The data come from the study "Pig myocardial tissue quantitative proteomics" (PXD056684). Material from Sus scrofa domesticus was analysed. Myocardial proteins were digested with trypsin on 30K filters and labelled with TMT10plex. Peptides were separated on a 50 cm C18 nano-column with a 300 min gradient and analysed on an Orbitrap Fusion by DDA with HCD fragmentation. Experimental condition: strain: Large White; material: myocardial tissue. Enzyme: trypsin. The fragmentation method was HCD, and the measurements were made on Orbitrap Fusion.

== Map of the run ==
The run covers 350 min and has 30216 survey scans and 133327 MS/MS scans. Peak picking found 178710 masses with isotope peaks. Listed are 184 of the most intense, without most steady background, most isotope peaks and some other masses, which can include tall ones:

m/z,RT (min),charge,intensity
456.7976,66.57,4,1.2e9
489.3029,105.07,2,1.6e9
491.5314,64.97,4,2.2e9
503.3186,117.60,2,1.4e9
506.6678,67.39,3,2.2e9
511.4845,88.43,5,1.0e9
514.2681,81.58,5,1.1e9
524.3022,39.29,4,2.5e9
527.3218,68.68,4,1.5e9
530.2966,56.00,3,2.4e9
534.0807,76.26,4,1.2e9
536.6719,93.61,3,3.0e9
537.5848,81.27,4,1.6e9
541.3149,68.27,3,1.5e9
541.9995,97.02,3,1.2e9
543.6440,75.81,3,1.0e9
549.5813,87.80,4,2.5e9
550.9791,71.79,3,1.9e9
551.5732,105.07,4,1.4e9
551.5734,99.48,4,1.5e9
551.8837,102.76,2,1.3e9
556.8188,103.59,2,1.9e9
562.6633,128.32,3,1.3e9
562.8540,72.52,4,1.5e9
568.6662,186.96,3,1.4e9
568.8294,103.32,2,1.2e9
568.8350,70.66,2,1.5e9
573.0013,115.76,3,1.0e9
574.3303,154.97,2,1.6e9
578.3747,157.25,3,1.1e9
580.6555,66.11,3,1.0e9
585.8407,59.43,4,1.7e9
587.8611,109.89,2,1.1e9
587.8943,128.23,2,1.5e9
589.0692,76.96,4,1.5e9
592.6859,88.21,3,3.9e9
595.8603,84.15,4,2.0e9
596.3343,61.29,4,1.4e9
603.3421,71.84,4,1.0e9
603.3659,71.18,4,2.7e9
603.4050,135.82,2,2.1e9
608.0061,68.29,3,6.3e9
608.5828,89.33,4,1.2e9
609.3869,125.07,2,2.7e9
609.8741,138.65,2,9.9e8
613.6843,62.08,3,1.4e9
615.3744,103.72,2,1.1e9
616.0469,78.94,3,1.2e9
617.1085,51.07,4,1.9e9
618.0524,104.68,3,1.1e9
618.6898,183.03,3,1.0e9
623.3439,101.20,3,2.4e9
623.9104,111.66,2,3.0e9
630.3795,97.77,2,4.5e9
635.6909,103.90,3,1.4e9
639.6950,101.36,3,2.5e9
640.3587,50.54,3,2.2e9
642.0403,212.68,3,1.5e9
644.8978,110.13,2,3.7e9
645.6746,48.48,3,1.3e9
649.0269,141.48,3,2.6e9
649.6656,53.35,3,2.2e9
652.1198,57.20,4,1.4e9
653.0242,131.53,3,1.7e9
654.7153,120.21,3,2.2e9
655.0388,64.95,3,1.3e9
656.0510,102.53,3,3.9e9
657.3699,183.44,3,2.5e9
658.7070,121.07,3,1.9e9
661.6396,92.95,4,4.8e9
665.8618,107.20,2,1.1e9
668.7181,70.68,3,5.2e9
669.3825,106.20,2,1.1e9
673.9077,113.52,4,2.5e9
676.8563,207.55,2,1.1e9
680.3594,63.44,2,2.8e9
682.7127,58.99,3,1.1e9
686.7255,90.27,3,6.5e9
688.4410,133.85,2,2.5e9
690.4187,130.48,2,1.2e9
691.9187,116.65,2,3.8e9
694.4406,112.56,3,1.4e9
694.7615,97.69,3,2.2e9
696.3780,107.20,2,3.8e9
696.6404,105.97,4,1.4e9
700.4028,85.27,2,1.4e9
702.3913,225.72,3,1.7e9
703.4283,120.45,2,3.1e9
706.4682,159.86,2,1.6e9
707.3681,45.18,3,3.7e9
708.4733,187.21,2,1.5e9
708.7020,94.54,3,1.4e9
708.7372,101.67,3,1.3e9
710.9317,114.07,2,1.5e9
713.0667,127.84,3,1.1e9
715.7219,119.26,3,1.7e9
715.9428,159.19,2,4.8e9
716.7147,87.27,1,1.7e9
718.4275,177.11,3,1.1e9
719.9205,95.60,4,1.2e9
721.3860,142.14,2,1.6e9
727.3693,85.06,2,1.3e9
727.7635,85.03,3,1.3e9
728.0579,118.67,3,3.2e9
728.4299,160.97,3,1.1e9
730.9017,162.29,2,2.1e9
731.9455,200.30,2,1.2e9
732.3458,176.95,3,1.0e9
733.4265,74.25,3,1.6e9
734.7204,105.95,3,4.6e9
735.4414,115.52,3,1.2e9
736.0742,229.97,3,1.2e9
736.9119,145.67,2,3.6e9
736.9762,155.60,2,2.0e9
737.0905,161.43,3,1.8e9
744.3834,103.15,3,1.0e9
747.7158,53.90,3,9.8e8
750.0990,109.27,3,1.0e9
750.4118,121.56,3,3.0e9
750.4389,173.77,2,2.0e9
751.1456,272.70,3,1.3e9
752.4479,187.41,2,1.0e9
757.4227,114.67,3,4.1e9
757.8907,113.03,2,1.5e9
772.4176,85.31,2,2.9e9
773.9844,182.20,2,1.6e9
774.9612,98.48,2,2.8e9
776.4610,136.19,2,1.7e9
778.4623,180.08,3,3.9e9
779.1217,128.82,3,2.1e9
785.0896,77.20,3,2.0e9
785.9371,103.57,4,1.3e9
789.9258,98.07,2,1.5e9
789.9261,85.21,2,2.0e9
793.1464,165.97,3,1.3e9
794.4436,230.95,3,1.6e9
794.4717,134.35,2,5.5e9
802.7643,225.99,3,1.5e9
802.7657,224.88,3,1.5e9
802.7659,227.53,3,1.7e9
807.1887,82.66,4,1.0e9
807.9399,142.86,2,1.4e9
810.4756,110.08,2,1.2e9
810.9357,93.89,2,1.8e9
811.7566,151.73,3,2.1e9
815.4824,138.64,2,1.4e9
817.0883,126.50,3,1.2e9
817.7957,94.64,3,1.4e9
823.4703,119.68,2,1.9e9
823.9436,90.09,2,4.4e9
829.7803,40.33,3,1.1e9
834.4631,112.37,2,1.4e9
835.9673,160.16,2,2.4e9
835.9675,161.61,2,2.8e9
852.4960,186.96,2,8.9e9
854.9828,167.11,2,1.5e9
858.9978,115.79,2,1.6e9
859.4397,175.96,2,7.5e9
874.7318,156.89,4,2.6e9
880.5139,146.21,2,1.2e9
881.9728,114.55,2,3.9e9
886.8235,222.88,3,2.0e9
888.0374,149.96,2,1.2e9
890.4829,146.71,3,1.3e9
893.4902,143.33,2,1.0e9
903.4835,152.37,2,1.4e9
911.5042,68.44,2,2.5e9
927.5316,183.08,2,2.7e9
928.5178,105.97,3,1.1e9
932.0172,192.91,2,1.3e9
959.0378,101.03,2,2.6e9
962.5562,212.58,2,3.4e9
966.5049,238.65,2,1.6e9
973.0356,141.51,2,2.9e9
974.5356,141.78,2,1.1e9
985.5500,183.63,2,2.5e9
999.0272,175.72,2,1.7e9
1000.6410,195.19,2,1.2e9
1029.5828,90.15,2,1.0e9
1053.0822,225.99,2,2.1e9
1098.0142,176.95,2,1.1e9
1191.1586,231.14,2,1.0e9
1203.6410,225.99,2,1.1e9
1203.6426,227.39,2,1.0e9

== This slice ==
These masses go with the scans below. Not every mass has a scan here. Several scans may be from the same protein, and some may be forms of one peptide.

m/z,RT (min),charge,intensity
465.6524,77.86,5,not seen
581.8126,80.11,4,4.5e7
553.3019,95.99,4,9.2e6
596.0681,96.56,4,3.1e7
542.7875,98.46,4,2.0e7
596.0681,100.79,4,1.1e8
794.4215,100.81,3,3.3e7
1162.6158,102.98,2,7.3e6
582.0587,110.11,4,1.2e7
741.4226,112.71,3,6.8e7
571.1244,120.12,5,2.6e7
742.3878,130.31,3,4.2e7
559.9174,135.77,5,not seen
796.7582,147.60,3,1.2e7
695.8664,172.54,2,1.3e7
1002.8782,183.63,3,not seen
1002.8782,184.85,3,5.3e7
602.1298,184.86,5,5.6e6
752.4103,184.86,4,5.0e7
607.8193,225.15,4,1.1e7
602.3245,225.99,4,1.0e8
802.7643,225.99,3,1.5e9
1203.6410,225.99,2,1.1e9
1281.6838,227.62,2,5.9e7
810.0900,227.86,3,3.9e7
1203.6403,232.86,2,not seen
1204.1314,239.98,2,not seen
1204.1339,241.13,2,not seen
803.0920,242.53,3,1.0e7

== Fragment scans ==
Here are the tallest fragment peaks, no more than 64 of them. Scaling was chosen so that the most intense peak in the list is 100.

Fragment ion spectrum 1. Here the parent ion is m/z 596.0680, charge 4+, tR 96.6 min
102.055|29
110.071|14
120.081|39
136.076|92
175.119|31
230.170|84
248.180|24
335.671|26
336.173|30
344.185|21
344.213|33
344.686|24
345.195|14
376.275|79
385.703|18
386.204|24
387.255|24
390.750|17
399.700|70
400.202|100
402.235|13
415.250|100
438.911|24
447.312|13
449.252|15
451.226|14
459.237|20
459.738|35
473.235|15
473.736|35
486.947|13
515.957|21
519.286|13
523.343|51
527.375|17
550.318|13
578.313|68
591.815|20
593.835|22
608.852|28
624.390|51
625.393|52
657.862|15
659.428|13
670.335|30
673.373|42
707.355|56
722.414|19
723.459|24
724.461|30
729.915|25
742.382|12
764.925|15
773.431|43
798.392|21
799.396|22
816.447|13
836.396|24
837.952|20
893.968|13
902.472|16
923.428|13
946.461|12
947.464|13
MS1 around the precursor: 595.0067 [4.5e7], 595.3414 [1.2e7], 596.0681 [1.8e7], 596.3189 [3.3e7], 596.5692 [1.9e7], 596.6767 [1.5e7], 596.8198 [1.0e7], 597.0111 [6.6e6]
Assignment: [+229.1629]-NAYEESLEH[+57.0215]LETFK[+229.1629]R
Posterior probability: 0.70
Other candidates: something else, probability 0.30
From: Myosin-7 (MYH7, P79293), if the peptide is right
Marked peaks: immonium E at 102.055 | immonium H at 110.071 | immonium F at 120.081 | immonium Y at 136.076 | y_1 at 175.119 | intact tag at 230.170 | b_1 at 344.213 | a_2 at 387.255 | y_4(2+) at 390.750 | b_2 at 415.250 | y_8(3+) at 449.252 | y_9(3+) at 486.947 | y_10(3+) at 515.957 | a_3 at 550.318 | b_3 at 578.313 | p-17(4+) at 591.815 | y_7(2+) at 608.852 | y_8(2+) at 673.373 | b_4 at 707.355 | y_9(2+) at 729.915 | y_10-17(2+) at 764.925 | y_10(2+) at 773.431 | b_5 at 836.396 | y_11(2+) at 837.952 | y_12-17(2+) at 893.968 | y_12(2+) at 902.472 | b_6 at 923.428

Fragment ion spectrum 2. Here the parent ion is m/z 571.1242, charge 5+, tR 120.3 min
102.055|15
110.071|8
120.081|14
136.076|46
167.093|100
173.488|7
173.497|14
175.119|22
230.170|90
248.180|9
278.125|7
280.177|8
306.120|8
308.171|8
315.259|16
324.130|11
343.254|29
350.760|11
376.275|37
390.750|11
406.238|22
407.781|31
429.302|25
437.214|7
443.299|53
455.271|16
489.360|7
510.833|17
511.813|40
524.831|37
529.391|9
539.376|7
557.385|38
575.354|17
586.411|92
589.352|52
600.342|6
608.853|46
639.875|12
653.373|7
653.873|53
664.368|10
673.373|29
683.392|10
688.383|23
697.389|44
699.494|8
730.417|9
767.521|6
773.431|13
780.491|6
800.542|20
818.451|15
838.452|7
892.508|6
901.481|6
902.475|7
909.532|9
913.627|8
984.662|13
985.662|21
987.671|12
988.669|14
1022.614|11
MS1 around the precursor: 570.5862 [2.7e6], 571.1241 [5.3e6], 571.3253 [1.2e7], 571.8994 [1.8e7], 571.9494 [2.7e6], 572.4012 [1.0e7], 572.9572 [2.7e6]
Assignment: [+229.1629]-LK[+229.1629]NAYEESLEH[+57.0215]LETFK[+229.1629]R
Posterior probability: 0.90
Other candidates: none found
From: Myosin-7 (MYH7, P79293)
Marked peaks: immonium E at 102.055 | immonium H at 110.071 | immonium F at 120.081 | immonium Y at 136.076 | y_1 at 175.119 | intact tag at 230.170 | H[+57.0215]L-28 internal at 280.177 | EH[+57.0215]-18 internal at 306.120 | H[+57.0215]L internal at 308.171 | a_1 at 315.259 | EH[+57.0215] internal at 324.130 | b_1 at 343.254 | b_2(2+) at 350.760 | y_4(2+) at 390.750 | y_7(3+) at 406.238 | b_3(2+) at 407.781 | LEH[+57.0215] internal at 437.214 | b_4(2+) at 443.299 | y_5(2+) at 455.271 | y_6(2+) at 511.813 | b_5(2+) at 524.831 | b_6(2+) at 589.352 | y_7-17(2+) at 600.342 | y_7(2+) at 608.853 | b_7(2+) at 653.873 | y_8-18(2+) at 664.368 | y_8(2+) at 673.373 | b_8-18(2+) at 688.383 | b_8(2+) at 697.389 | y_10(2+) at 773.431 | y_4 at 780.491 | b_10(2+) at 818.451 | y_5-17 at 892.508 | y_12(2+) at 902.475 | y_5 at 909.532 | y_6 at 1022.614

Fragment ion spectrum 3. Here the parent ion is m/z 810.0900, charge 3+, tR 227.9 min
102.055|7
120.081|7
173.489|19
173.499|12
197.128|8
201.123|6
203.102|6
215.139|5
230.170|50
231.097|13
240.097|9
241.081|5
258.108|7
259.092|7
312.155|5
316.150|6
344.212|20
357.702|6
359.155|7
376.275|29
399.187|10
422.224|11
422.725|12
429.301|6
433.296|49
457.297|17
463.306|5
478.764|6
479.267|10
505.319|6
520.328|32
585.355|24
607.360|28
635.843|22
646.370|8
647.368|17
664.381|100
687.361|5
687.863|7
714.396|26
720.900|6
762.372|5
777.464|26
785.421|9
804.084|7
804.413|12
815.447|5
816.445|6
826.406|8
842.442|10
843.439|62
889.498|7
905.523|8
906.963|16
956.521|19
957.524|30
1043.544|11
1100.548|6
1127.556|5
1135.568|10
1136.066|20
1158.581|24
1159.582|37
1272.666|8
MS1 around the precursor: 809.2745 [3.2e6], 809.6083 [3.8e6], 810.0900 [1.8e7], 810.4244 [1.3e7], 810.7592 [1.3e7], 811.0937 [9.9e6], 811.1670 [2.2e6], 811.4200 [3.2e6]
Assignment: no reliable match

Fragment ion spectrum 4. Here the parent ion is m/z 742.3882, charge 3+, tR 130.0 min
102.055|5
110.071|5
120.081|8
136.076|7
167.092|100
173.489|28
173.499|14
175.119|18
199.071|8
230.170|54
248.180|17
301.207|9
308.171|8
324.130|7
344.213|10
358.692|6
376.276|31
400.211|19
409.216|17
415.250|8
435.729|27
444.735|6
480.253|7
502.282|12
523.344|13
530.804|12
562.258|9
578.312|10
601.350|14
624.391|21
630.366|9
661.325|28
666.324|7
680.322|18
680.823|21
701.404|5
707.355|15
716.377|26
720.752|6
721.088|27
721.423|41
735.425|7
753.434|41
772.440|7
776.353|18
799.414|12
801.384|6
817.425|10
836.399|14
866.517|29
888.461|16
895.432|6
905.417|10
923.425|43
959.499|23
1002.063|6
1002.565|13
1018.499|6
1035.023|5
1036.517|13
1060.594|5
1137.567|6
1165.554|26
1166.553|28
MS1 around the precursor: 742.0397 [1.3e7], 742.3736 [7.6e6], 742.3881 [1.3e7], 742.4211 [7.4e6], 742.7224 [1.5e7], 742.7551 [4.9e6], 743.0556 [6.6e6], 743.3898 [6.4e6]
Assignment: [+229.1629]-NAYEESLEH[+57.0215]LETFK[+229.1629]
Posterior probability: 0.90
Other candidates: none found
From: Myosin-7 (MYH7, P79293)
Marked peaks: immonium E at 102.055 | immonium H at 110.071 | immonium F at 120.081 | immonium Y at 136.076 | intact tag at 230.170 | b_1 at 344.213 | y_1 at 376.276 | b_2 at 415.250 | y_2 at 523.344 | y_6(2+) at 530.804 | b_3 at 578.312 | y_3 at 624.391 | b_9(2+) at 680.322 | b_9(2+) iso1 at 680.823 | b_4 at 707.355 | y_4-18 at 735.425 | y_4 at 753.434 | b_11(2+) at 801.384 | b_5 at 836.399 | y_5 at 866.517 | a_6 at 895.432 | b_6-18 at 905.417 | b_6 at 923.425 | b_7-18 at 1018.499 | b_7 at 1036.517 | y_6 at 1060.594 | a_8 at 1137.567 | b_8 at 1165.554 | b_8 iso1 at 1166.553

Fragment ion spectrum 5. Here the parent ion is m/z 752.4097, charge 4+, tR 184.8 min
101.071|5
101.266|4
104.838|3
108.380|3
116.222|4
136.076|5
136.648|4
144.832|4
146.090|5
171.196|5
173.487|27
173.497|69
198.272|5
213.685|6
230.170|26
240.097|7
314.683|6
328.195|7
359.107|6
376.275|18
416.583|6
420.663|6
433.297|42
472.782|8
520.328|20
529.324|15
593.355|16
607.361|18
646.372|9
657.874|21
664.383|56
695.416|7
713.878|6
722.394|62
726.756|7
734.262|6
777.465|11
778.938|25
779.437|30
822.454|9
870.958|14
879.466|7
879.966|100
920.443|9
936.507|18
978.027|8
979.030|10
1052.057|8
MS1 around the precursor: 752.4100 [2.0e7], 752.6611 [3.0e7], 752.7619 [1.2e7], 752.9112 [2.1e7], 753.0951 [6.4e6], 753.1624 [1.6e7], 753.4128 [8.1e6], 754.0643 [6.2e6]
Assignment: [+229.1629]-ENK[+229.1629]NLQEEISDLTEQLGSSGK[+229.1629]
Posterior probability: 0.99
Other candidates: none found
From: Myosin-7 (MYH7, P79293)
Marked peaks: immonium Q at 101.071 | intact tag at 230.170 | y_1 at 376.275 | y_2 at 433.297 | b_4(2+) at 472.782 | y_3 at 520.328 | b_5(2+) at 529.324 | b_6(2+) at 593.355 | y_4 at 607.361 | y_5-18 at 646.372 | b_7(2+) at 657.874 | y_5 at 664.383 | b_8-17(2+) at 713.878 | b_8(2+) at 722.394 | y_6 at 777.465 | b_9(2+) at 778.938 | b_9(2+) iso1 at 779.437 | b_10(2+) at 822.454 | b_11-18(2+) at 870.958 | b_11(2+) at 879.966 | b_12(2+) at 936.507 | b_13-18(2+) at 978.027

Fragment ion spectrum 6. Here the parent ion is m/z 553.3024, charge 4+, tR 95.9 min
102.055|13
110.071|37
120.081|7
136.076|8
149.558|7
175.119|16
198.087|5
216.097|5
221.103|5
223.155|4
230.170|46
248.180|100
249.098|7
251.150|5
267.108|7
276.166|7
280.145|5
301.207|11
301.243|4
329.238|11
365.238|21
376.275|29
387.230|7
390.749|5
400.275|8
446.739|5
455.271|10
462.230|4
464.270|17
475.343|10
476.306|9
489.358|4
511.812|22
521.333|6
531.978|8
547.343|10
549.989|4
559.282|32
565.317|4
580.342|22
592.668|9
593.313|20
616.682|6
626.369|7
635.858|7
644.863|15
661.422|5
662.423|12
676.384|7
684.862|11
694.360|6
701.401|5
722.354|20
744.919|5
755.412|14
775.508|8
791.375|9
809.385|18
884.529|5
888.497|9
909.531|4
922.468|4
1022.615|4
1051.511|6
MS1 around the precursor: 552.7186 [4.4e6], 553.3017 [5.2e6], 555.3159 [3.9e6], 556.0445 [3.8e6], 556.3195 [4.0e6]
Relative to scan 2, this peptide measures about 641.40 Da lighter. Shared peaks include scan 2's y_1, y_4(2+), y_5, y_5(2+), y_6 and y_6(2+).
Assignment: [+229.1629]-AYEESLEHLETFK[+229.1629]R
Posterior probability: 0.99
Other candidates: none found
From: Myosin-7 (MYH7, P79293)
Marked peaks: immonium E at 102.055 | immonium H at 110.071 | immonium F at 120.081 | immonium Y at 136.076 | y_1 at 175.119 | intact tag at 230.170 | b_1 at 301.207 | y_7(3+) at 387.230 | y_4(2+) at 390.749 | y_5(2+) at 455.271 | b_2 at 464.270 | y_6(2+) at 511.812 | a_3 at 565.317 | y_7(2+) at 580.342 | b_3 at 593.313 | y_8-18(2+) at 635.858 | y_8(2+) at 644.863 | y_3-17 at 662.423 | a_4 at 694.360 | y_9(2+) at 701.401 | b_4 at 722.354 | y_10(2+) at 744.919 | b_5-18 at 791.375 | b_5 at 809.385 | y_5 at 909.531 | b_6 at 922.468 | y_6 at 1022.615 | b_7 at 1051.511

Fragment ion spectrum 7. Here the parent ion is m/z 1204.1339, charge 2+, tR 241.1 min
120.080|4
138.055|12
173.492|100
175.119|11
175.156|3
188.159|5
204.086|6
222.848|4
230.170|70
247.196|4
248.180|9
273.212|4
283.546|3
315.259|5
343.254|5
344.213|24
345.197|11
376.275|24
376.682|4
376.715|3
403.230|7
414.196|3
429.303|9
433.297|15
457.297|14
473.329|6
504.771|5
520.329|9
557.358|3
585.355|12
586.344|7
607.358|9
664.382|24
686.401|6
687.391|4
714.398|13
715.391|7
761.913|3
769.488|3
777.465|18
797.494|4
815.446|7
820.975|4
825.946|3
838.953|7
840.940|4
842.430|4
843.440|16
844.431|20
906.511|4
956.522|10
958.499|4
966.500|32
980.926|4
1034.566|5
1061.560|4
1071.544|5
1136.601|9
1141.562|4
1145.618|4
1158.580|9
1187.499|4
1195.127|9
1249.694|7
Compared with scan 5, the neutral mass is about 599.36 Da lighter. The peaks in common include that scan's y_1, y_2, y_3, y_4, y_5 and y_6.
Assignment: [+229.1629]-NLQEEISDLTEQ[+0.9840]LGSSGK[+229.1629]
Posterior probability: 0.95
Other candidates: none found
From: Myosin-7 (MYH7, P79293)
Marked peaks: intact tag at 230.170 | b_1 at 344.213 | y_1 at 376.275 | a_2 at 429.303 | y_2 at 433.297 | b_2 at 457.297 | y_3 at 520.329 | a_3 at 557.358 | b_3 at 585.355 | y_4 at 607.358 | y_5 at 664.382 | a_4 at 686.401 | b_4 at 714.398 | y_6 at 777.465 | a_5 at 815.446 | b_5 at 843.440 | y_7 at 906.511 | b_6 at 956.522 | y_9 at 1136.601 | b_8-17 at 1141.562 | b_8 at 1158.580 | p-18(2+) at 1195.127 | y_10 at 1249.694

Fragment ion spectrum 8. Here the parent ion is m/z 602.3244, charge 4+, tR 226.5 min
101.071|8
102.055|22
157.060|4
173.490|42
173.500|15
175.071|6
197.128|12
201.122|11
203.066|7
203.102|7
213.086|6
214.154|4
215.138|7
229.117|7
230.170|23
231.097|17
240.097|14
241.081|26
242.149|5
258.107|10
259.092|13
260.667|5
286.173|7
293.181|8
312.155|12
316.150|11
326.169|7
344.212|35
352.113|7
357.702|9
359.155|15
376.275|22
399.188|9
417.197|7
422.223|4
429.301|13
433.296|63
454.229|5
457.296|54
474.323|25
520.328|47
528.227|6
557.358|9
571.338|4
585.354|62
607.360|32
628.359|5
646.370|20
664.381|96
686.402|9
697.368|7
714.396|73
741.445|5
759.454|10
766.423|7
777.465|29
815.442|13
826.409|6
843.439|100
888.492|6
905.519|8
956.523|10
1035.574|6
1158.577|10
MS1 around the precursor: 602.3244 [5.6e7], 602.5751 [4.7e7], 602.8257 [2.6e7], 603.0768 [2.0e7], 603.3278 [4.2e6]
Compared with scan 7, the neutral mass is about 0.98 Da lighter. The peaks in common include scan 7's b_6, b_8, y_1, y_2, y_3, y_4, y_5 and y_6. Moved by the same mass: scan 7's y_7 to 905.519.
Assignment: [+229.1629]-NLQEEISDLTEQLGSSGK[+229.1629]
Posterior probability: 0.99
Other candidates: none found
From: Myosin-7 (MYH7, P79293)
Marked peaks: immonium Q at 101.071 | immonium E at 102.055 | SS-18 internal at 157.060 | SS internal at 175.071 | LT-18 internal at 197.128 | IS internal at 201.122 | SD internal at 203.066 | TE-28 internal at 203.102 | TE-18 internal at 213.086 | LQ-28 internal at 214.154 | LT internal at 215.138 | DL internal at 229.117 | intact tag at 230.170 | TE internal at 231.097 | QE-18 internal at 240.097 | EE-18 internal at 241.081 | LQ internal at 242.149 | QE internal at 258.107 | EE internal at 259.092 | y_3(2+) at 260.667 | ISD internal at 316.150 | b_1 at 344.212 | TEQ internal at 359.155 | y_1 at 376.275 | SDLT internal at 417.197 | a_2 at 429.301 | y_2 at 433.296 | b_2 at 457.296 | y_3 at 520.328 | a_3 at 557.358 | b_3 at 585.354 | y_4 at 607.360 | y_5-18 at 646.370 | y_5 at 664.381 | a_4 at 686.402 | b_4-17 at 697.368 | b_4 at 714.396 | y_6-18 at 759.454 | y_6 at 777.465 | a_5 at 815.442 | b_5-17 at 826.409 | b_5 at 843.439 | y_7-17 at 888.492 | y_7 at 905.519 | b_6 at 956.523 | b_8 at 1158.577

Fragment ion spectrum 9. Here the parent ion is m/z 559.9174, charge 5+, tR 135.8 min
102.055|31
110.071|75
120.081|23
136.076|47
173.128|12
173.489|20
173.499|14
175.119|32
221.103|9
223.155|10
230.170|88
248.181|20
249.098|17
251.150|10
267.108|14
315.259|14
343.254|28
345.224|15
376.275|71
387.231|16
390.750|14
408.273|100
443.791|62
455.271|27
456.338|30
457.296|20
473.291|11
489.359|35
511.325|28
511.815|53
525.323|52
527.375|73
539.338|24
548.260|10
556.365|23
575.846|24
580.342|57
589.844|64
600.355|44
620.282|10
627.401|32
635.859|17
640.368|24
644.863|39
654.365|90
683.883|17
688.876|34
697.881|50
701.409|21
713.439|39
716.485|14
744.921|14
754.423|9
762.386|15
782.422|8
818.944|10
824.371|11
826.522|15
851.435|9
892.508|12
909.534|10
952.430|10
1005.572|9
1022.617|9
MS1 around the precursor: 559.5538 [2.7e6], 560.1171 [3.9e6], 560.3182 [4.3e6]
Relative to scan 2, this peptide measures about 56.03 Da lighter. The peaks in common include that scan's b_1, y_1, y_4(2+), y_5, y_5(2+), y_6 and y_6(2+).
Assignment: [+229.1629]-LK[+229.1629]N[+0.9840]AYEESLEHLETFK[+229.1629]R
Posterior probability: 0.99
Other candidates: none found
From: Myosin-7 (MYH7, P79293)
Marked peaks: immonium E at 102.055 | immonium H at 110.071 | immonium F at 120.081 | immonium Y at 136.076 | y_1 at 175.119 | HL-28 internal at 223.155 | intact tag at 230.170 | EH-18 internal at 249.098 | HL internal at 251.150 | EH internal at 267.108 | a_1 at 315.259 | b_1 at 343.254 | y_7(3+) at 387.231 | y_4(2+) at 390.750 | b_3(2+) at 408.273 | b_4(2+) at 443.791 | y_5(2+) at 455.271 | K[+229.1629]N[+0.9840] internal at 473.291 | y_6(2+) at 511.815 | b_5(2+) at 525.323 | y_7(2+) at 580.342 | b_6(2+) at 589.844 | y_8-18(2+) at 635.859 | y_8(2+) at 644.863 | b_7(2+) at 654.365 | b_8-18(2+) at 688.876 | b_8(2+) at 697.881 | y_9(2+) at 701.409 | y_10(2+) at 744.921 | b_9(2+) at 754.423 | b_10(2+) at 818.944 | y_5-17 at 892.508 | y_5 at 909.534 | y_6 at 1022.617

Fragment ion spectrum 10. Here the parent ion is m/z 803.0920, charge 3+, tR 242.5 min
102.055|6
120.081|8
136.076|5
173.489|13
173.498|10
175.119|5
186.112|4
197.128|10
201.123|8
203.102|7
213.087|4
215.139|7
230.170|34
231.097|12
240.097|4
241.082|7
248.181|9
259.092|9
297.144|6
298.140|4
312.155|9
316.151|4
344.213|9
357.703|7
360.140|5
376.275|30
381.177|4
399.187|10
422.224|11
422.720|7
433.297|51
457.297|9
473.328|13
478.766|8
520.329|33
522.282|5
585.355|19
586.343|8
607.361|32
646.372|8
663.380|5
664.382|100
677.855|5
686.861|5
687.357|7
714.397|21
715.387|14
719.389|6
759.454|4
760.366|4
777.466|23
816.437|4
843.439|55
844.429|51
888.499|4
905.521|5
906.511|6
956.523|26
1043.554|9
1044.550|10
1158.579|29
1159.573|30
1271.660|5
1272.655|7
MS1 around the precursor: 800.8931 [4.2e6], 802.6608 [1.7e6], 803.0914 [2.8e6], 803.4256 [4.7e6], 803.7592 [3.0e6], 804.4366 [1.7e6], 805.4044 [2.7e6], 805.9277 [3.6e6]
The same neutral mass as scan 7, in a different charge state. The peaks in common include scan 7's b_8, y_1, y_2, y_3, y_4, y_5, y_6 and y_7.
Assignment: [+229.1629]-NLQEEISDLTEQ[+0.9840]LGSSGK[+229.1629]
Posterior probability: 0.70
Other candidates: [+229.1629]-NLQEEISDLTEQLGSSGK[+229.1629] picked at isotope +1, probability 0.20
A deamidated peptide is hard to tell from a heavier isotope of the unmodified one.
From: Myosin-7 (MYH7, P79293)
Marked peaks under the best match: immonium E at 102.055 | LT-18 internal at 197.128 | IS internal at 201.123 | TE-28 internal at 203.102 | TE-18 internal at 213.087 | LT internal at 215.139 | intact tag at 230.170 | TE internal at 231.097 | EE-18 internal at 241.082 | EE internal at 259.092 | ISD-18 internal at 298.140 | ISD internal at 316.151 | b_1 at 344.213 | TEQ[+0.9840] internal at 360.140 | y_1 at 376.275 | y_2 at 433.297 | b_2 at 457.297 | y_3 at 520.329 | b_3 at 585.355 | y_4 at 607.361 | y_5-18 at 646.372 | y_5 at 664.382 | b_4 at 714.397 | y_6-18 at 759.454 | y_6 at 777.466 | b_5 at 843.439 | y_7-18 at 888.499 | y_7 at 906.511 | b_6 at 956.523 | b_7 at 1043.554 | b_7 iso1 at 1044.550 | b_8 at 1158.579 | b_8 iso1 at 1159.573 | b_9 at 1271.660 | b_9 iso1 at 1272.655

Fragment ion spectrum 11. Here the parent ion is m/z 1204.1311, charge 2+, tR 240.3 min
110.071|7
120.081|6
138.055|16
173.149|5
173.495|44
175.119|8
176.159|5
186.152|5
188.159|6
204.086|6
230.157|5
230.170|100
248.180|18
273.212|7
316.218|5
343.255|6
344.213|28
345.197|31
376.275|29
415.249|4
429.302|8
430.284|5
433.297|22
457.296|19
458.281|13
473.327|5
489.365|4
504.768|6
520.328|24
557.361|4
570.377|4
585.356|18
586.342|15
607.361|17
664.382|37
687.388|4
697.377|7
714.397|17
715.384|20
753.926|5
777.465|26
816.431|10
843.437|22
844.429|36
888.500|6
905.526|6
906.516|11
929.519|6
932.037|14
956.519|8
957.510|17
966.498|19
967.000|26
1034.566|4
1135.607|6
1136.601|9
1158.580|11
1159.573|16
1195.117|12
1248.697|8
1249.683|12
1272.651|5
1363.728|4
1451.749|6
Same precursor as scan 7. A modification may sit on another residue here, which would move the fragments between the two sites. The peaks in common include that scan's y_1, y_2, y_3, y_4, y_5 and y_6.
Assignment: [+229.1629]-N[+0.9840]LQEEISDLTEQLGSSGK[+229.1629]
Posterior probability: 0.80
Other candidates: [+229.1629]-NLQ[+0.9840]EEISDLTEQLGSSGK[+229.1629], probability 0.15
Positional isomers that this scan does not fully resolve.
From: Myosin-7 (MYH7, P79293)
Marked peaks under the best match: intact tag at 230.170 | b_1 at 345.197 | y_1 at 376.275 | a_2 at 430.284 | y_2 at 433.297 | b_2 at 458.281 | y_3 at 520.328 | b_3 at 586.342 | y_4 at 607.361 | y_5 at 664.382 | a_4 at 687.388 | b_4-18 at 697.377 | b_4 at 715.384 | y_6 at 777.465 | a_5 at 816.431 | b_5 at 844.429 | y_7-17 at 888.500 | y_7 at 905.526 | a_6 at 929.519 | b_6 at 957.510 | y_16-18(2+) at 966.498 | y_16-18(2+) iso1 at 967.000 | y_8 at 1034.566 | y_9 at 1135.607 | b_8 at 1159.573 | p-18(2+) at 1195.117 | y_10 at 1248.697 | b_9 at 1272.651 | y_11 at 1363.728

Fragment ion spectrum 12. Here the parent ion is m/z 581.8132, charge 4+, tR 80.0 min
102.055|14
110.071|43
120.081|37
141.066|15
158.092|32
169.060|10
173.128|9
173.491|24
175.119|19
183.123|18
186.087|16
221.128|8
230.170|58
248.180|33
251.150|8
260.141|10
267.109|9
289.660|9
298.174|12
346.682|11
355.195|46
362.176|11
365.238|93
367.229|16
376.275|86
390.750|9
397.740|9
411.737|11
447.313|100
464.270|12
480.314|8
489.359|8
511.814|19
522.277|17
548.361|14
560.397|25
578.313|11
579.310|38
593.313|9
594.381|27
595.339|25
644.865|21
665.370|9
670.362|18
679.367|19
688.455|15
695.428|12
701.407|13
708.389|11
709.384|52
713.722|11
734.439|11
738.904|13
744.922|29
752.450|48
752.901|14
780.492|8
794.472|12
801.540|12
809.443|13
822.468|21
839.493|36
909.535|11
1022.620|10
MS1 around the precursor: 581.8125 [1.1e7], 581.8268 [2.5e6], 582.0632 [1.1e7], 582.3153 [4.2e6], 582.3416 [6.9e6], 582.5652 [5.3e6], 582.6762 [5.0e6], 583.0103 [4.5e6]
Relative to scan 6, the neutral mass is about 114.04 Da heavier. Shared peaks include that scan's y_1, y_4(2+), y_5, y_6, y_6(2+), y_8(2+), y_9(2+) and y_10(2+). Shifted by that mass: scan 6's b_2 to 578.313 (b_3 here).
Assignment: [+229.1629]-NAYEESLEHLETFK[+229.1629]R
Posterior probability: 0.99
Other candidates: none found
From: Myosin-7 (MYH7, P79293)
Marked peaks: immonium E at 102.055 | immonium H at 110.071 | immonium F at 120.081 | y_1-17 at 158.092 | y_1 at 175.119 | intact tag at 230.170 | y_4(2+) at 390.750 | y_6(2+) at 511.814 | b_3 at 578.313 | y_8(2+) at 644.865 | y_9(2+) at 701.407 | y_10(2+) at 744.922 | y_4 at 780.492 | y_11(2+) at 809.443 | y_5 at 909.535 | y_6 at 1022.620

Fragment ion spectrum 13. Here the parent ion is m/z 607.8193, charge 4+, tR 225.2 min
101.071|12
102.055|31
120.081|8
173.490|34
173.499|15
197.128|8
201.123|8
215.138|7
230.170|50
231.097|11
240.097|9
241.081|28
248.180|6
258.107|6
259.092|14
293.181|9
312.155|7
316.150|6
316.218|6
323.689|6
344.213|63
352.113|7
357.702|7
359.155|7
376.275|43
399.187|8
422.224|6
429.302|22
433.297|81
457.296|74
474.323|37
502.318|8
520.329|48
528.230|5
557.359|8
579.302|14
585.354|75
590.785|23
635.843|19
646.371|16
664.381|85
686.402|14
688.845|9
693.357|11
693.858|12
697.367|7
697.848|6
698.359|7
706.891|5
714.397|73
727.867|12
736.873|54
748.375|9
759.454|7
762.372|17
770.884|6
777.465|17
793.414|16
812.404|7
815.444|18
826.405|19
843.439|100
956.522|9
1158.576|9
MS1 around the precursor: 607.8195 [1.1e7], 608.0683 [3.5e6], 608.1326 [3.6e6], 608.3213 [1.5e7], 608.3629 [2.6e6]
Assignment: no confident match

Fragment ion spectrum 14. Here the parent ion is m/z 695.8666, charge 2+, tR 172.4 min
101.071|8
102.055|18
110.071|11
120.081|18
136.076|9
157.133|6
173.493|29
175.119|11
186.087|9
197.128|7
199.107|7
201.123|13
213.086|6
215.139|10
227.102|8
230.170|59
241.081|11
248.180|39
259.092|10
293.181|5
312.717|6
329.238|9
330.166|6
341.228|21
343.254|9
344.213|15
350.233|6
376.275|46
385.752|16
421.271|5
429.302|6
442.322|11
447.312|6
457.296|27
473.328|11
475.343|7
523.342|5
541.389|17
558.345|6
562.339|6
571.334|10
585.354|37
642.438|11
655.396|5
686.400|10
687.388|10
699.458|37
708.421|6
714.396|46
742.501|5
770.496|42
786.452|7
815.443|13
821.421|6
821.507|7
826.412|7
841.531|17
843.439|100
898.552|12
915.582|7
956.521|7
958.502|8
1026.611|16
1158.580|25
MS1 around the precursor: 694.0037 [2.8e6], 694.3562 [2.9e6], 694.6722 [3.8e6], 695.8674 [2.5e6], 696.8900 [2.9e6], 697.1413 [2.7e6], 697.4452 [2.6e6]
Relative to scan 8, this peptide measures about 1015.55 Da lighter. The peaks in common include that scan's b_1, b_2, b_3, b_4, b_5, b_6 and b_8.
Assignment: [+229.1629]-NLQEEISDLT
Posterior probability: 0.99
Other candidates: none found
From: Myosin-7 (MYH7, P79293)
Marked peaks: immonium Q at 101.071 | y_1-18 at 102.055 | y_2-18 at 215.139 | intact tag at 230.170 | y_3-18 at 330.166 | b_1 at 344.213 | a_2 at 429.302 | b_2 at 457.296 | b_3 at 585.354 | a_4 at 686.400 | b_4 at 714.396 | a_5 at 815.443 | b_5-17 at 826.412 | b_5 at 843.439 | b_6 at 956.521 | b_8 at 1158.580

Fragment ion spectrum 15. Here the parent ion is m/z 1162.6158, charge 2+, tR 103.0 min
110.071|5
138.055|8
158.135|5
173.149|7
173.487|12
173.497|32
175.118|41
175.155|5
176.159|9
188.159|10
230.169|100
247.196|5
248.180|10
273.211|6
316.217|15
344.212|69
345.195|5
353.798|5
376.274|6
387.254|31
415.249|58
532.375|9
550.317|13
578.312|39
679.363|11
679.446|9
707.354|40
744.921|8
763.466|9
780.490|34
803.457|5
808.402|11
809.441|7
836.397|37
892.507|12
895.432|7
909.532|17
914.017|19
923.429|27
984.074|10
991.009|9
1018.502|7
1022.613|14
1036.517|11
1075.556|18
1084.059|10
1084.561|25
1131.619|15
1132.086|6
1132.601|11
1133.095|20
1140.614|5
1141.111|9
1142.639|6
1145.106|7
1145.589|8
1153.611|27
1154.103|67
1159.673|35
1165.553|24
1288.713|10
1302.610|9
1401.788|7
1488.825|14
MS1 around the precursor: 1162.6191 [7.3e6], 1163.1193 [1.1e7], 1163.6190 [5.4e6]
The same neutral mass as scan 12, at another charge, but 23 min later. Recurring here: scan 12's b_3, y_1, y_4, y_5, y_6, y_10(2+) and y_11(2+).
Assignment: [+229.1629]-NAYEESLEHLETFK[+229.1629]R
Posterior probability: 0.99
Other candidates: none found
From: Myosin-7 (MYH7, P79293)
Marked peaks: immonium H at 110.071 | y_1 at 175.118 | intact tag at 230.169 | a_1 at 316.217 | b_1 at 344.212 | a_2 at 387.254 | b_2 at 415.249 | y_2 at 532.375 | a_3 at 550.317 | b_3 at 578.312 | a_4 at 679.363 | y_3 at 679.446 | b_4 at 707.354 | y_10(2+) at 744.921 | y_4-17 at 763.466 | y_4 at 780.490 | a_5 at 808.402 | y_11(2+) at 809.441 | b_5 at 836.397 | y_5-17 at 892.507 | a_6 at 895.432 | y_5 at 909.532 | b_6 at 923.429 | y_14(2+) at 991.009 | b_7-18 at 1018.502 | y_6 at 1022.613 | b_7 at 1036.517 | b_14(2+) at 1075.556 | y_7-17 at 1142.639 | p-18(2+) at 1153.611 | p-17(2+) at 1154.103 | y_7 at 1159.673 | b_8 at 1165.553 | y_8 at 1288.713 | b_9 at 1302.610 | y_9 at 1401.788 | y_10 at 1488.825

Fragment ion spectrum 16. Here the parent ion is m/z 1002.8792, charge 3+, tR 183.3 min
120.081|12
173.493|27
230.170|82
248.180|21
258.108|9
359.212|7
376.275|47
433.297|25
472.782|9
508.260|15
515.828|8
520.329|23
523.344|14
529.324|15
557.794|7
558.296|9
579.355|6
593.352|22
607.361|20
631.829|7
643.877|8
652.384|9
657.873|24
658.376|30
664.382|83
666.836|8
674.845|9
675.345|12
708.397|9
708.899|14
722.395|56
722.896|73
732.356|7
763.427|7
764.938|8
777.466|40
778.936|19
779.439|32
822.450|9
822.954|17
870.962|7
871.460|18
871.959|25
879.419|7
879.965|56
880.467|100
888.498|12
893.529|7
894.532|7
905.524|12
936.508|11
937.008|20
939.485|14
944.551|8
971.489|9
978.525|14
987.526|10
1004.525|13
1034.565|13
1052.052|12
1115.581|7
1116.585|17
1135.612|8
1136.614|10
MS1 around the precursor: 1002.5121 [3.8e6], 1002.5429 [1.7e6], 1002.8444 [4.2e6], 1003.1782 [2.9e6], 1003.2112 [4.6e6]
The same neutral mass as scan 5, in a different charge state. Shared peaks include scan 5's b_11(2+), b_12(2+), y_1, y_2, y_3, y_4, y_5 and y_6.
Assignment: [+229.1629]-ENK[+229.1629]NLQEEISDLTEQLGSSGK[+229.1629]
Posterior probability: 0.99
Other candidates: none found
From: Myosin-7 (MYH7, P79293)
Marked peaks: intact tag at 230.170 | QE internal at 258.108 | b_1 at 359.212 | y_1 at 376.275 | y_2 at 433.297 | b_4(2+) at 472.782 | y_3 at 520.329 | b_5(2+) at 529.324 | b_6(2+) at 593.352 | y_4 at 607.361 | b_7(2+) at 657.873 | b_7(2+) iso1 at 658.376 | y_5 at 664.382 | b_8(2+) at 722.395 | b_8(2+) iso1 at 722.896 | y_6 at 777.466 | b_9(2+) at 778.936 | b_9(2+) iso1 at 779.439 | b_10(2+) at 822.450 | b_10(2+) iso1 at 822.954 | b_11-18(2+) at 870.962 | b_11-17(2+) at 871.460 | b_11-17(2+) iso1 at 871.959 | b_11(2+) at 879.965 | b_11(2+) iso1 at 880.467 | y_7-17 at 888.498 | y_7 at 905.524 | b_12(2+) at 936.508 | b_12(2+) iso1 at 937.008 | b_4 at 944.551 | b_13-17(2+) at 978.525 | y_8 at 1034.565 | b_15(2+) at 1115.581 | y_9 at 1135.612 | y_9 iso1 at 1136.614

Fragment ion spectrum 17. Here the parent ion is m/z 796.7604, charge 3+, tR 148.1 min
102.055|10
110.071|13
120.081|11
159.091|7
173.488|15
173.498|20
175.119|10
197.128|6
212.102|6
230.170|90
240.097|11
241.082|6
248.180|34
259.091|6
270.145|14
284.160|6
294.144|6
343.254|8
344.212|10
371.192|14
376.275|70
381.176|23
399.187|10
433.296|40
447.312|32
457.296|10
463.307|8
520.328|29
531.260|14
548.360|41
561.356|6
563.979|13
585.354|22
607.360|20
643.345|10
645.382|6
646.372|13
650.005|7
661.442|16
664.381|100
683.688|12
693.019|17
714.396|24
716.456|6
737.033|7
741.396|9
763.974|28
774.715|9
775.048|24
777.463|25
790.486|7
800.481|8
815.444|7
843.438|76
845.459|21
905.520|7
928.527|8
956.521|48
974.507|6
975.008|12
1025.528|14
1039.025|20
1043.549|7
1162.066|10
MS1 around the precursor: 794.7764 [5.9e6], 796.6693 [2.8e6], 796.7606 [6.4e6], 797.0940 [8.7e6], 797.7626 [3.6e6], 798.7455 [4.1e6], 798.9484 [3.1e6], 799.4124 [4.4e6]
Assignment: [+229.1629]-NLQEEISD[-18.0106]LTEQLGSSGK[+229.1629]
Posterior probability: 0.40
Other candidates: [+229.1629]-NLQEEISDLTE[-18.0106]QLGSSGK[+229.1629], probability 0.35; [+229.1629]-NLQEEISDLT[-18.0106]EQLGSSGK[+229.1629], probability 0.10; something else, probability 0.15
Positional isomers that this scan does not fully resolve.
From: Myosin-7 (MYH7, P79293)
Marked peaks under the best match: immonium E at 102.055 | intact tag at 230.170 | EE-18 internal at 241.082 | EE internal at 259.091 | b_1 at 344.212 | LQE internal at 371.192 | y_1 at 376.275 | SD[-18.0106]LT internal at 399.187 | y_2 at 433.296 | b_2 at 457.296 | y_3 at 520.328 | b_3 at 585.354 | y_4 at 607.360 | y_5-18 at 646.372 | y_5 at 664.381 | b_4 at 714.396 | y_6 at 777.463 | a_5 at 815.444 | b_5 at 843.438 | y_7 at 905.520 | a_6 at 928.527 | b_6 at 956.521 | b_7 at 1043.549

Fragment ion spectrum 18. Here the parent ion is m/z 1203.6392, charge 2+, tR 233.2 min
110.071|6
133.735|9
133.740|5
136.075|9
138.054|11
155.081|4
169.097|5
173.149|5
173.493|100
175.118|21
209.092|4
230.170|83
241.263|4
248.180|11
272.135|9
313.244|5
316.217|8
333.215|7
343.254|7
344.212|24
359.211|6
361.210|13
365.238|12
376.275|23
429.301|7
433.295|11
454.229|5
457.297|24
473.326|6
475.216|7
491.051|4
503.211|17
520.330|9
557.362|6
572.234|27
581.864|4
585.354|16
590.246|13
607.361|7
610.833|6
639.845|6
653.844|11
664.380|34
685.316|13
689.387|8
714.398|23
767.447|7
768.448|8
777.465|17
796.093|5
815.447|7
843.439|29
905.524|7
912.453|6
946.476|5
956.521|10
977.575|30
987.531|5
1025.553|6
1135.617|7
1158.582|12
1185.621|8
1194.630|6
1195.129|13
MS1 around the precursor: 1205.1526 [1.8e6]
Same neutral mass as scan 8, at another charge, but 7 min later. The peaks in common include scan 8's b_8, y_1, y_2, y_3, y_4, y_5, y_6 and y_7.
Assignment: [+229.1629]-NLQEEISDLTEQLGSSGK[+229.1629]
Posterior probability: 0.99
Other candidates: none found
From: Myosin-7 (MYH7, P79293)
Marked peaks: intact tag at 230.170 | a_1 at 316.217 | b_1 at 344.212 | y_1 at 376.275 | a_2 at 429.301 | y_2 at 433.295 | b_2 at 457.297 | y_3 at 520.330 | a_3 at 557.362 | b_3 at 585.354 | y_4 at 607.361 | y_5 at 664.380 | b_4 at 714.398 | y_6 at 777.465 | a_5 at 815.447 | b_5 at 843.439 | y_7 at 905.524 | b_6 at 956.521 | b_7-18 at 1025.553 | y_9 at 1135.617 | b_8 at 1158.582 | p-18(2+) at 1194.630 | p-17(2+) at 1195.129

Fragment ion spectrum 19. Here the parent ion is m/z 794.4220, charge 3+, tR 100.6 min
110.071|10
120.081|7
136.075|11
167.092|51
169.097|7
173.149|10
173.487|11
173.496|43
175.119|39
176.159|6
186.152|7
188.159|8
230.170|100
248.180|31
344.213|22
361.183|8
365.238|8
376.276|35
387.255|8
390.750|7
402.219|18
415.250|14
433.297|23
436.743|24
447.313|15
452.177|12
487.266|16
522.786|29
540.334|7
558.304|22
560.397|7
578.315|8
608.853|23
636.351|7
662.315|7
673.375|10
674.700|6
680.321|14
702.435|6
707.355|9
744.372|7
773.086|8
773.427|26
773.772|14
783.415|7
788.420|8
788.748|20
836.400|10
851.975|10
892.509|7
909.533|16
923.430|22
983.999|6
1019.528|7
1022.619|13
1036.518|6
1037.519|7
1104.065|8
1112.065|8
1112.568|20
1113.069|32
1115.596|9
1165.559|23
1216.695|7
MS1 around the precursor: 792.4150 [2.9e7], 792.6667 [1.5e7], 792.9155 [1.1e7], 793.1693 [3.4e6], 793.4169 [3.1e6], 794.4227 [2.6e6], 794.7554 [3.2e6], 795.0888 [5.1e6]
Against scan 12, this peptide measures about 57.02 Da heavier. The peaks in common include that scan's b_3, y_1, y_4(2+), y_5 and y_6. Moved by the same mass, divided by the ion's charge: scan 12's y_8(2+) to 673.375, y_10(2+) to 773.427.
Assignment: [+229.1629]-NAYEESLEH[+57.0215]LETFK[+229.1629]R
Posterior probability: 0.90
Other candidates: none found
From: Myosin-7 (MYH7, P79293)
Marked peaks: immonium H at 110.071 | immonium F at 120.081 | immonium Y at 136.075 | y_1 at 175.119 | intact tag at 230.170 | b_1 at 344.213 | a_2 at 387.255 | y_4(2+) at 390.750 | b_2 at 415.250 | b_3 at 578.315 | y_7(2+) at 608.853 | y_8(2+) at 673.375 | b_9(2+) at 680.321 | b_4 at 707.355 | y_10(2+) at 773.427 | p-18(3+) at 788.420 | p-17(3+) at 788.748 | b_5 at 836.400 | y_5-17 at 892.509 | y_5 at 909.533 | b_6 at 923.430 | y_13(2+) at 983.999 | y_14(2+) at 1019.528 | y_6 at 1022.619 | b_7 at 1036.518 | b_7 iso1 at 1037.519 | b_14(2+) at 1104.065 | b_8 at 1165.559 | y_7 at 1216.695

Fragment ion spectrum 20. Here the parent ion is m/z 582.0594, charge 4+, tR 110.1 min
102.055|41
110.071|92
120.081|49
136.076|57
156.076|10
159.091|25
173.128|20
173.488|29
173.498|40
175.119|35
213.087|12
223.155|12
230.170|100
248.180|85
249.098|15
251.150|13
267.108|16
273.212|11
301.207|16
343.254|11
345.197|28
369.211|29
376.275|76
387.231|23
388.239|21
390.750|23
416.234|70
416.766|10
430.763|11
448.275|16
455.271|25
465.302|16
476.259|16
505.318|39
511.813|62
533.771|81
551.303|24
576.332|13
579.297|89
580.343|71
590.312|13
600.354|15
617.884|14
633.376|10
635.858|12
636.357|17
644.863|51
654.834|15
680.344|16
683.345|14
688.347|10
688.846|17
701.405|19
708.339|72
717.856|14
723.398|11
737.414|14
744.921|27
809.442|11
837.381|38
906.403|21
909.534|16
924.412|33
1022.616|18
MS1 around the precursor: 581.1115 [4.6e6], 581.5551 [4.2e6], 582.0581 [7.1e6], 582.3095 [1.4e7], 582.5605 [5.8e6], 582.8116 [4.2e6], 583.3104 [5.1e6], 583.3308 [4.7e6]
Relative to scan 12, the neutral mass is about 0.98 Da heavier. Shared peaks include that scan's y_4(2+), y_5, y_6, y_6(2+), y_8(2+), y_9(2+), y_10(2+) and y_11(2+). Moved by the same mass: that scan's b_3 to 579.297.
Assignment: [+229.1629]-N[+0.9840]AYEESLEHLETFK[+229.1629]R
Posterior probability: 0.99
Other candidates: none found
From: Myosin-7 (MYH7, P79293)
Marked peaks: immonium E at 102.055 | immonium H at 110.071 | immonium F at 120.081 | immonium Y at 136.076 | y_1 at 175.119 | HL-28 internal at 223.155 | intact tag at 230.170 | EH-18 internal at 249.098 | HL internal at 251.150 | EH internal at 267.108 | b_1 at 345.197 | y_7(3+) at 387.231 | a_2 at 388.239 | y_4(2+) at 390.750 | b_2 at 416.234 | y_5(2+) at 455.271 | y_6(2+) at 511.813 | a_3 at 551.303 | b_3 at 579.297 | y_7(2+) at 580.343 | y_8-18(2+) at 635.858 | y_8-18(2+) iso1 at 636.357 | y_8(2+) at 644.863 | a_4 at 680.344 | y_9(2+) at 701.405 | b_4 at 708.339 | y_10(2+) at 744.921 | y_11(2+) at 809.442 | b_5 at 837.381 | b_6-18 at 906.403 | y_5 at 909.534 | b_6 at 924.412 | y_6 at 1022.616

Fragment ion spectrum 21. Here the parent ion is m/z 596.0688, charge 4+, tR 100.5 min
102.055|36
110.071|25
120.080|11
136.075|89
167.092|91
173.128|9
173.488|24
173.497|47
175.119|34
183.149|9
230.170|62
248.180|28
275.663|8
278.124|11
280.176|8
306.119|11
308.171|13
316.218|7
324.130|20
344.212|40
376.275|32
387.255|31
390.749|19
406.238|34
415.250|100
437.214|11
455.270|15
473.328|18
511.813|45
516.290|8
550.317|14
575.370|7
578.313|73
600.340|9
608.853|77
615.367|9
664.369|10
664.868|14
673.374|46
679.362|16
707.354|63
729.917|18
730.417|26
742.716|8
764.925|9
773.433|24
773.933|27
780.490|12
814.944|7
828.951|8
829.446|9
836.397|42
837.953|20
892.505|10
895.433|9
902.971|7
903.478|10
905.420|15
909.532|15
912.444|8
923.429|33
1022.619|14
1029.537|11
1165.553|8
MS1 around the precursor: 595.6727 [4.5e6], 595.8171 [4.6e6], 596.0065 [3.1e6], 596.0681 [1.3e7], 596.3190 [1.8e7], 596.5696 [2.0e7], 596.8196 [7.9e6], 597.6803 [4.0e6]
Same neutral mass as scan 19, in a different charge state and at about the same time. Recurring here: scan 19's b_8, y_1, y_4(2+), y_5, y_6, y_7(2+), y_8(2+) and y_10(2+).
Assignment: [+229.1629]-NAYEESLEH[+57.0215]LETFK[+229.1629]R
Posterior probability: 0.90
Other candidates: none found
From: Myosin-7 (MYH7, P79293)
Marked peaks: immonium E at 102.055 | immonium H at 110.071 | immonium F at 120.080 | immonium Y at 136.075 | y_1 at 175.119 | intact tag at 230.170 | H[+57.0215]L-28 internal at 280.176 | EH[+57.0215]-18 internal at 306.119 | H[+57.0215]L internal at 308.171 | a_1 at 316.218 | EH[+57.0215] internal at 324.130 | b_1 at 344.212 | a_2 at 387.255 | y_4(2+) at 390.749 | y_7(3+) at 406.238 | b_2 at 415.250 | LEH[+57.0215] internal at 437.214 | y_5(2+) at 455.270 | y_6(2+) at 511.813 | a_3 at 550.317 | b_3 at 578.313 | y_7-17(2+) at 600.340 | y_7(2+) at 608.853 | y_8-18(2+) at 664.369 | y_8-18(2+) iso1 at 664.868 | y_8(2+) at 673.374 | a_4 at 679.362 | b_4 at 707.354 | y_9(2+) at 729.917 | y_9(2+) iso1 at 730.417 | y_10-17(2+) at 764.925 | y_10(2+) at 773.433 | y_10(2+) iso1 at 773.933 | y_4 at 780.490 | y_11-18(2+) at 828.951 | y_11-17(2+) at 829.446 | b_5 at 836.397 | y_11(2+) at 837.953 | y_5-17 at 892.505 | a_6 at 895.433 | b_6-18 at 905.420 | y_5 at 909.532 | b_6 at 923.429 | y_6 at 1022.619 | b_8 at 1165.553

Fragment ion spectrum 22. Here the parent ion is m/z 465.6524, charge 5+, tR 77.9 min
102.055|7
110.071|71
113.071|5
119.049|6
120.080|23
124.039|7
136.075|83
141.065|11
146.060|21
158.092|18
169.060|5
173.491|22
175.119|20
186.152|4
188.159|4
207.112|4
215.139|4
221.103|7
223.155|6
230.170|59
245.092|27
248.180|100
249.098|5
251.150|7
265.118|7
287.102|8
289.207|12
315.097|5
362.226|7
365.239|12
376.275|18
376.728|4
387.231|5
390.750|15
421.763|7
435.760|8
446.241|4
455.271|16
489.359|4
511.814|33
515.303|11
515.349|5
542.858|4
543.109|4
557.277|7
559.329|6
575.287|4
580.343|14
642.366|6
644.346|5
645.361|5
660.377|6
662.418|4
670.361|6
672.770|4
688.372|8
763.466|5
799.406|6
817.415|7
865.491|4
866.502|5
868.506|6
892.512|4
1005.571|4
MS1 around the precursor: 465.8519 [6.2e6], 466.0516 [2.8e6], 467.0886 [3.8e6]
Same neutral mass as scan 12, at another charge, but 2 min earlier. Recurring here: scan 12's y_1, y_4(2+) and y_6(2+).
Assignment: [+229.1629]-NAYEESLEHLETFK[+229.1629]R
Posterior probability: 0.90
Other candidates: none found
From: Myosin-7 (MYH7, P79293)
Marked peaks: immonium E at 102.055 | immonium H at 110.071 | immonium F at 120.080 | immonium Y at 136.075 | y_1-17 at 158.092 | y_1 at 175.119 | intact tag at 230.170 | y_7(3+) at 387.231 | y_4(2+) at 390.750 | y_5(2+) at 455.271 | y_6(2+) at 511.814 | y_2-17 at 515.349 | y_7(2+) at 580.343 | y_3-17 at 662.418 | y_4-17 at 763.466 | y_5-17 at 892.512

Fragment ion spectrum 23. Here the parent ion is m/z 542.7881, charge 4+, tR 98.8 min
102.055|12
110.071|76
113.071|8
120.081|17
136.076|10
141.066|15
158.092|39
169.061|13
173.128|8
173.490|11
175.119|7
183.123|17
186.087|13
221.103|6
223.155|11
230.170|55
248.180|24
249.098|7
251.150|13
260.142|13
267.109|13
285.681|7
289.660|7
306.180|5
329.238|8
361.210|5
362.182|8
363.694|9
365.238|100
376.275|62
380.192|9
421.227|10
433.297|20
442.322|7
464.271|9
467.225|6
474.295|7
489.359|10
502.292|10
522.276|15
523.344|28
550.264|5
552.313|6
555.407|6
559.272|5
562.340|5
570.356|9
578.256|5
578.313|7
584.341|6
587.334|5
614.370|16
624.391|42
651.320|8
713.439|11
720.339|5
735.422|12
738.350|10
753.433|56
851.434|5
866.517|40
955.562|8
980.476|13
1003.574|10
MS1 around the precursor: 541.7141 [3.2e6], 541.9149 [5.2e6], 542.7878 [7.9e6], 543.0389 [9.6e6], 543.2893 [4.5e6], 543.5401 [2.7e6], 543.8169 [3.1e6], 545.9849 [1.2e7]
Relative to scan 4, the neutral mass is about 57.02 Da lighter. The peaks in common include scan 4's b_3, y_1, y_2, y_3, y_4 and y_5. Shifted by that mass, divided by the ion's charge: scan 4's y_6 to 1003.574, y_6(2+) to 502.292.
Assignment: [+229.1629]-NAYEESLEHLETFK[+229.1629]
Posterior probability: 0.99
Other candidates: none found
From: Myosin-7 (MYH7, P79293)
Marked peaks: immonium E at 102.055 | immonium H at 110.071 | immonium F at 120.081 | immonium Y at 136.076 | intact tag at 230.170 | LEH-18 internal at 362.182 | y_1 at 376.275 | LEH internal at 380.192 | SLEH internal at 467.225 | y_6(2+) at 502.292 | y_2 at 523.344 | b_3 at 578.313 | y_3 at 624.391 | y_4-18 at 735.422 | y_4 at 753.433 | y_5 at 866.517 | y_6 at 1003.574

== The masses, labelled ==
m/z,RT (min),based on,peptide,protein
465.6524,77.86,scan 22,[+229.1629]-NAYEESLEHLETFK[+229.1629]R,MYH7
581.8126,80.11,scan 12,[+229.1629]-NAYEESLEHLETFK[+229.1629]R,MYH7
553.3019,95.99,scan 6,[+229.1629]-AYEESLEHLETFK[+229.1629]R,MYH7
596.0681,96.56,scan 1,[+229.1629]-NAYEESLEH[+57.0215]LETFK[+229.1629]R (uncertain),"MYH7, if the peptide is right"
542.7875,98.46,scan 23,[+229.1629]-NAYEESLEHLETFK[+229.1629],MYH7
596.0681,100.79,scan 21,[+229.1629]-NAYEESLEH[+57.0215]LETFK[+229.1629]R,MYH7
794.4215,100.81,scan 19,[+229.1629]-NAYEESLEH[+57.0215]LETFK[+229.1629]R,MYH7
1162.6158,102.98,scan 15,[+229.1629]-NAYEESLEHLETFK[+229.1629]R,MYH7
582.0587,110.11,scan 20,[+229.1629]-N[+0.9840]AYEESLEHLETFK[+229.1629]R,MYH7
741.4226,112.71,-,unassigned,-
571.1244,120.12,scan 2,[+229.1629]-LK[+229.1629]NAYEESLEH[+57.0215]LETFK[+229.1629]R,MYH7
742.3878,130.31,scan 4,[+229.1629]-NAYEESLEH[+57.0215]LETFK[+229.1629],MYH7
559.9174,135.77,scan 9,[+229.1629]-LK[+229.1629]N[+0.9840]AYEESLEHLETFK[+229.1629]R,MYH7
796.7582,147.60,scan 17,[+229.1629]-NLQEEISD[-18.0106]LTEQLGSSGK[+229.1629] (site uncertain),MYH7
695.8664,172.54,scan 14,[+229.1629]-NLQEEISDLT,MYH7
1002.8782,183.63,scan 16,[+229.1629]-ENK[+229.1629]NLQEEISDLTEQLGSSGK[+229.1629],MYH7
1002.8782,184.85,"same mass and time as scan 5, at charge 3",[+229.1629]-ENK[+229.1629]NLQEEISDLTEQLGSSGK[+229.1629],MYH7
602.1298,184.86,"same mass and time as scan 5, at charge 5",[+229.1629]-ENK[+229.1629]NLQEEISDLTEQLGSSGK[+229.1629],MYH7
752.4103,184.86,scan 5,[+229.1629]-ENK[+229.1629]NLQEEISDLTEQLGSSGK[+229.1629],MYH7
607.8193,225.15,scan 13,unassigned,-
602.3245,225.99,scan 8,[+229.1629]-NLQEEISDLTEQLGSSGK[+229.1629],MYH7
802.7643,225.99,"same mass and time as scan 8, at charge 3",[+229.1629]-NLQEEISDLTEQLGSSGK[+229.1629],MYH7
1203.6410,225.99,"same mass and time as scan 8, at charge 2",[+229.1629]-NLQEEISDLTEQLGSSGK[+229.1629],MYH7
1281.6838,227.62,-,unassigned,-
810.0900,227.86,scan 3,unassigned,-
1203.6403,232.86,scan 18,[+229.1629]-NLQEEISDLTEQLGSSGK[+229.1629],MYH7
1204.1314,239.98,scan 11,[+229.1629]-N[+0.9840]LQEEISDLTEQLGSSGK[+229.1629] (site uncertain),MYH7
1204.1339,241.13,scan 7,[+229.1629]-NLQEEISDLTEQ[+0.9840]LGSSGK[+229.1629],MYH7
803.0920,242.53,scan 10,[+229.1629]-NLQEEISDLTEQ[+0.9840]LGSSGK[+229.1629] (uncertain),MYH7

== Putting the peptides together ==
- Scans 2, 4, 5, 6, 7, 8, 9, 10, 11, 12, 14, 15, 16, 17, 18, 19, 20, 21, 22 and 23: 7 peptides of Myosin-7 (MYH7, P79293). These scans cover residues 1484-1521 of its 1935 residues. Scan 1 may belong here too.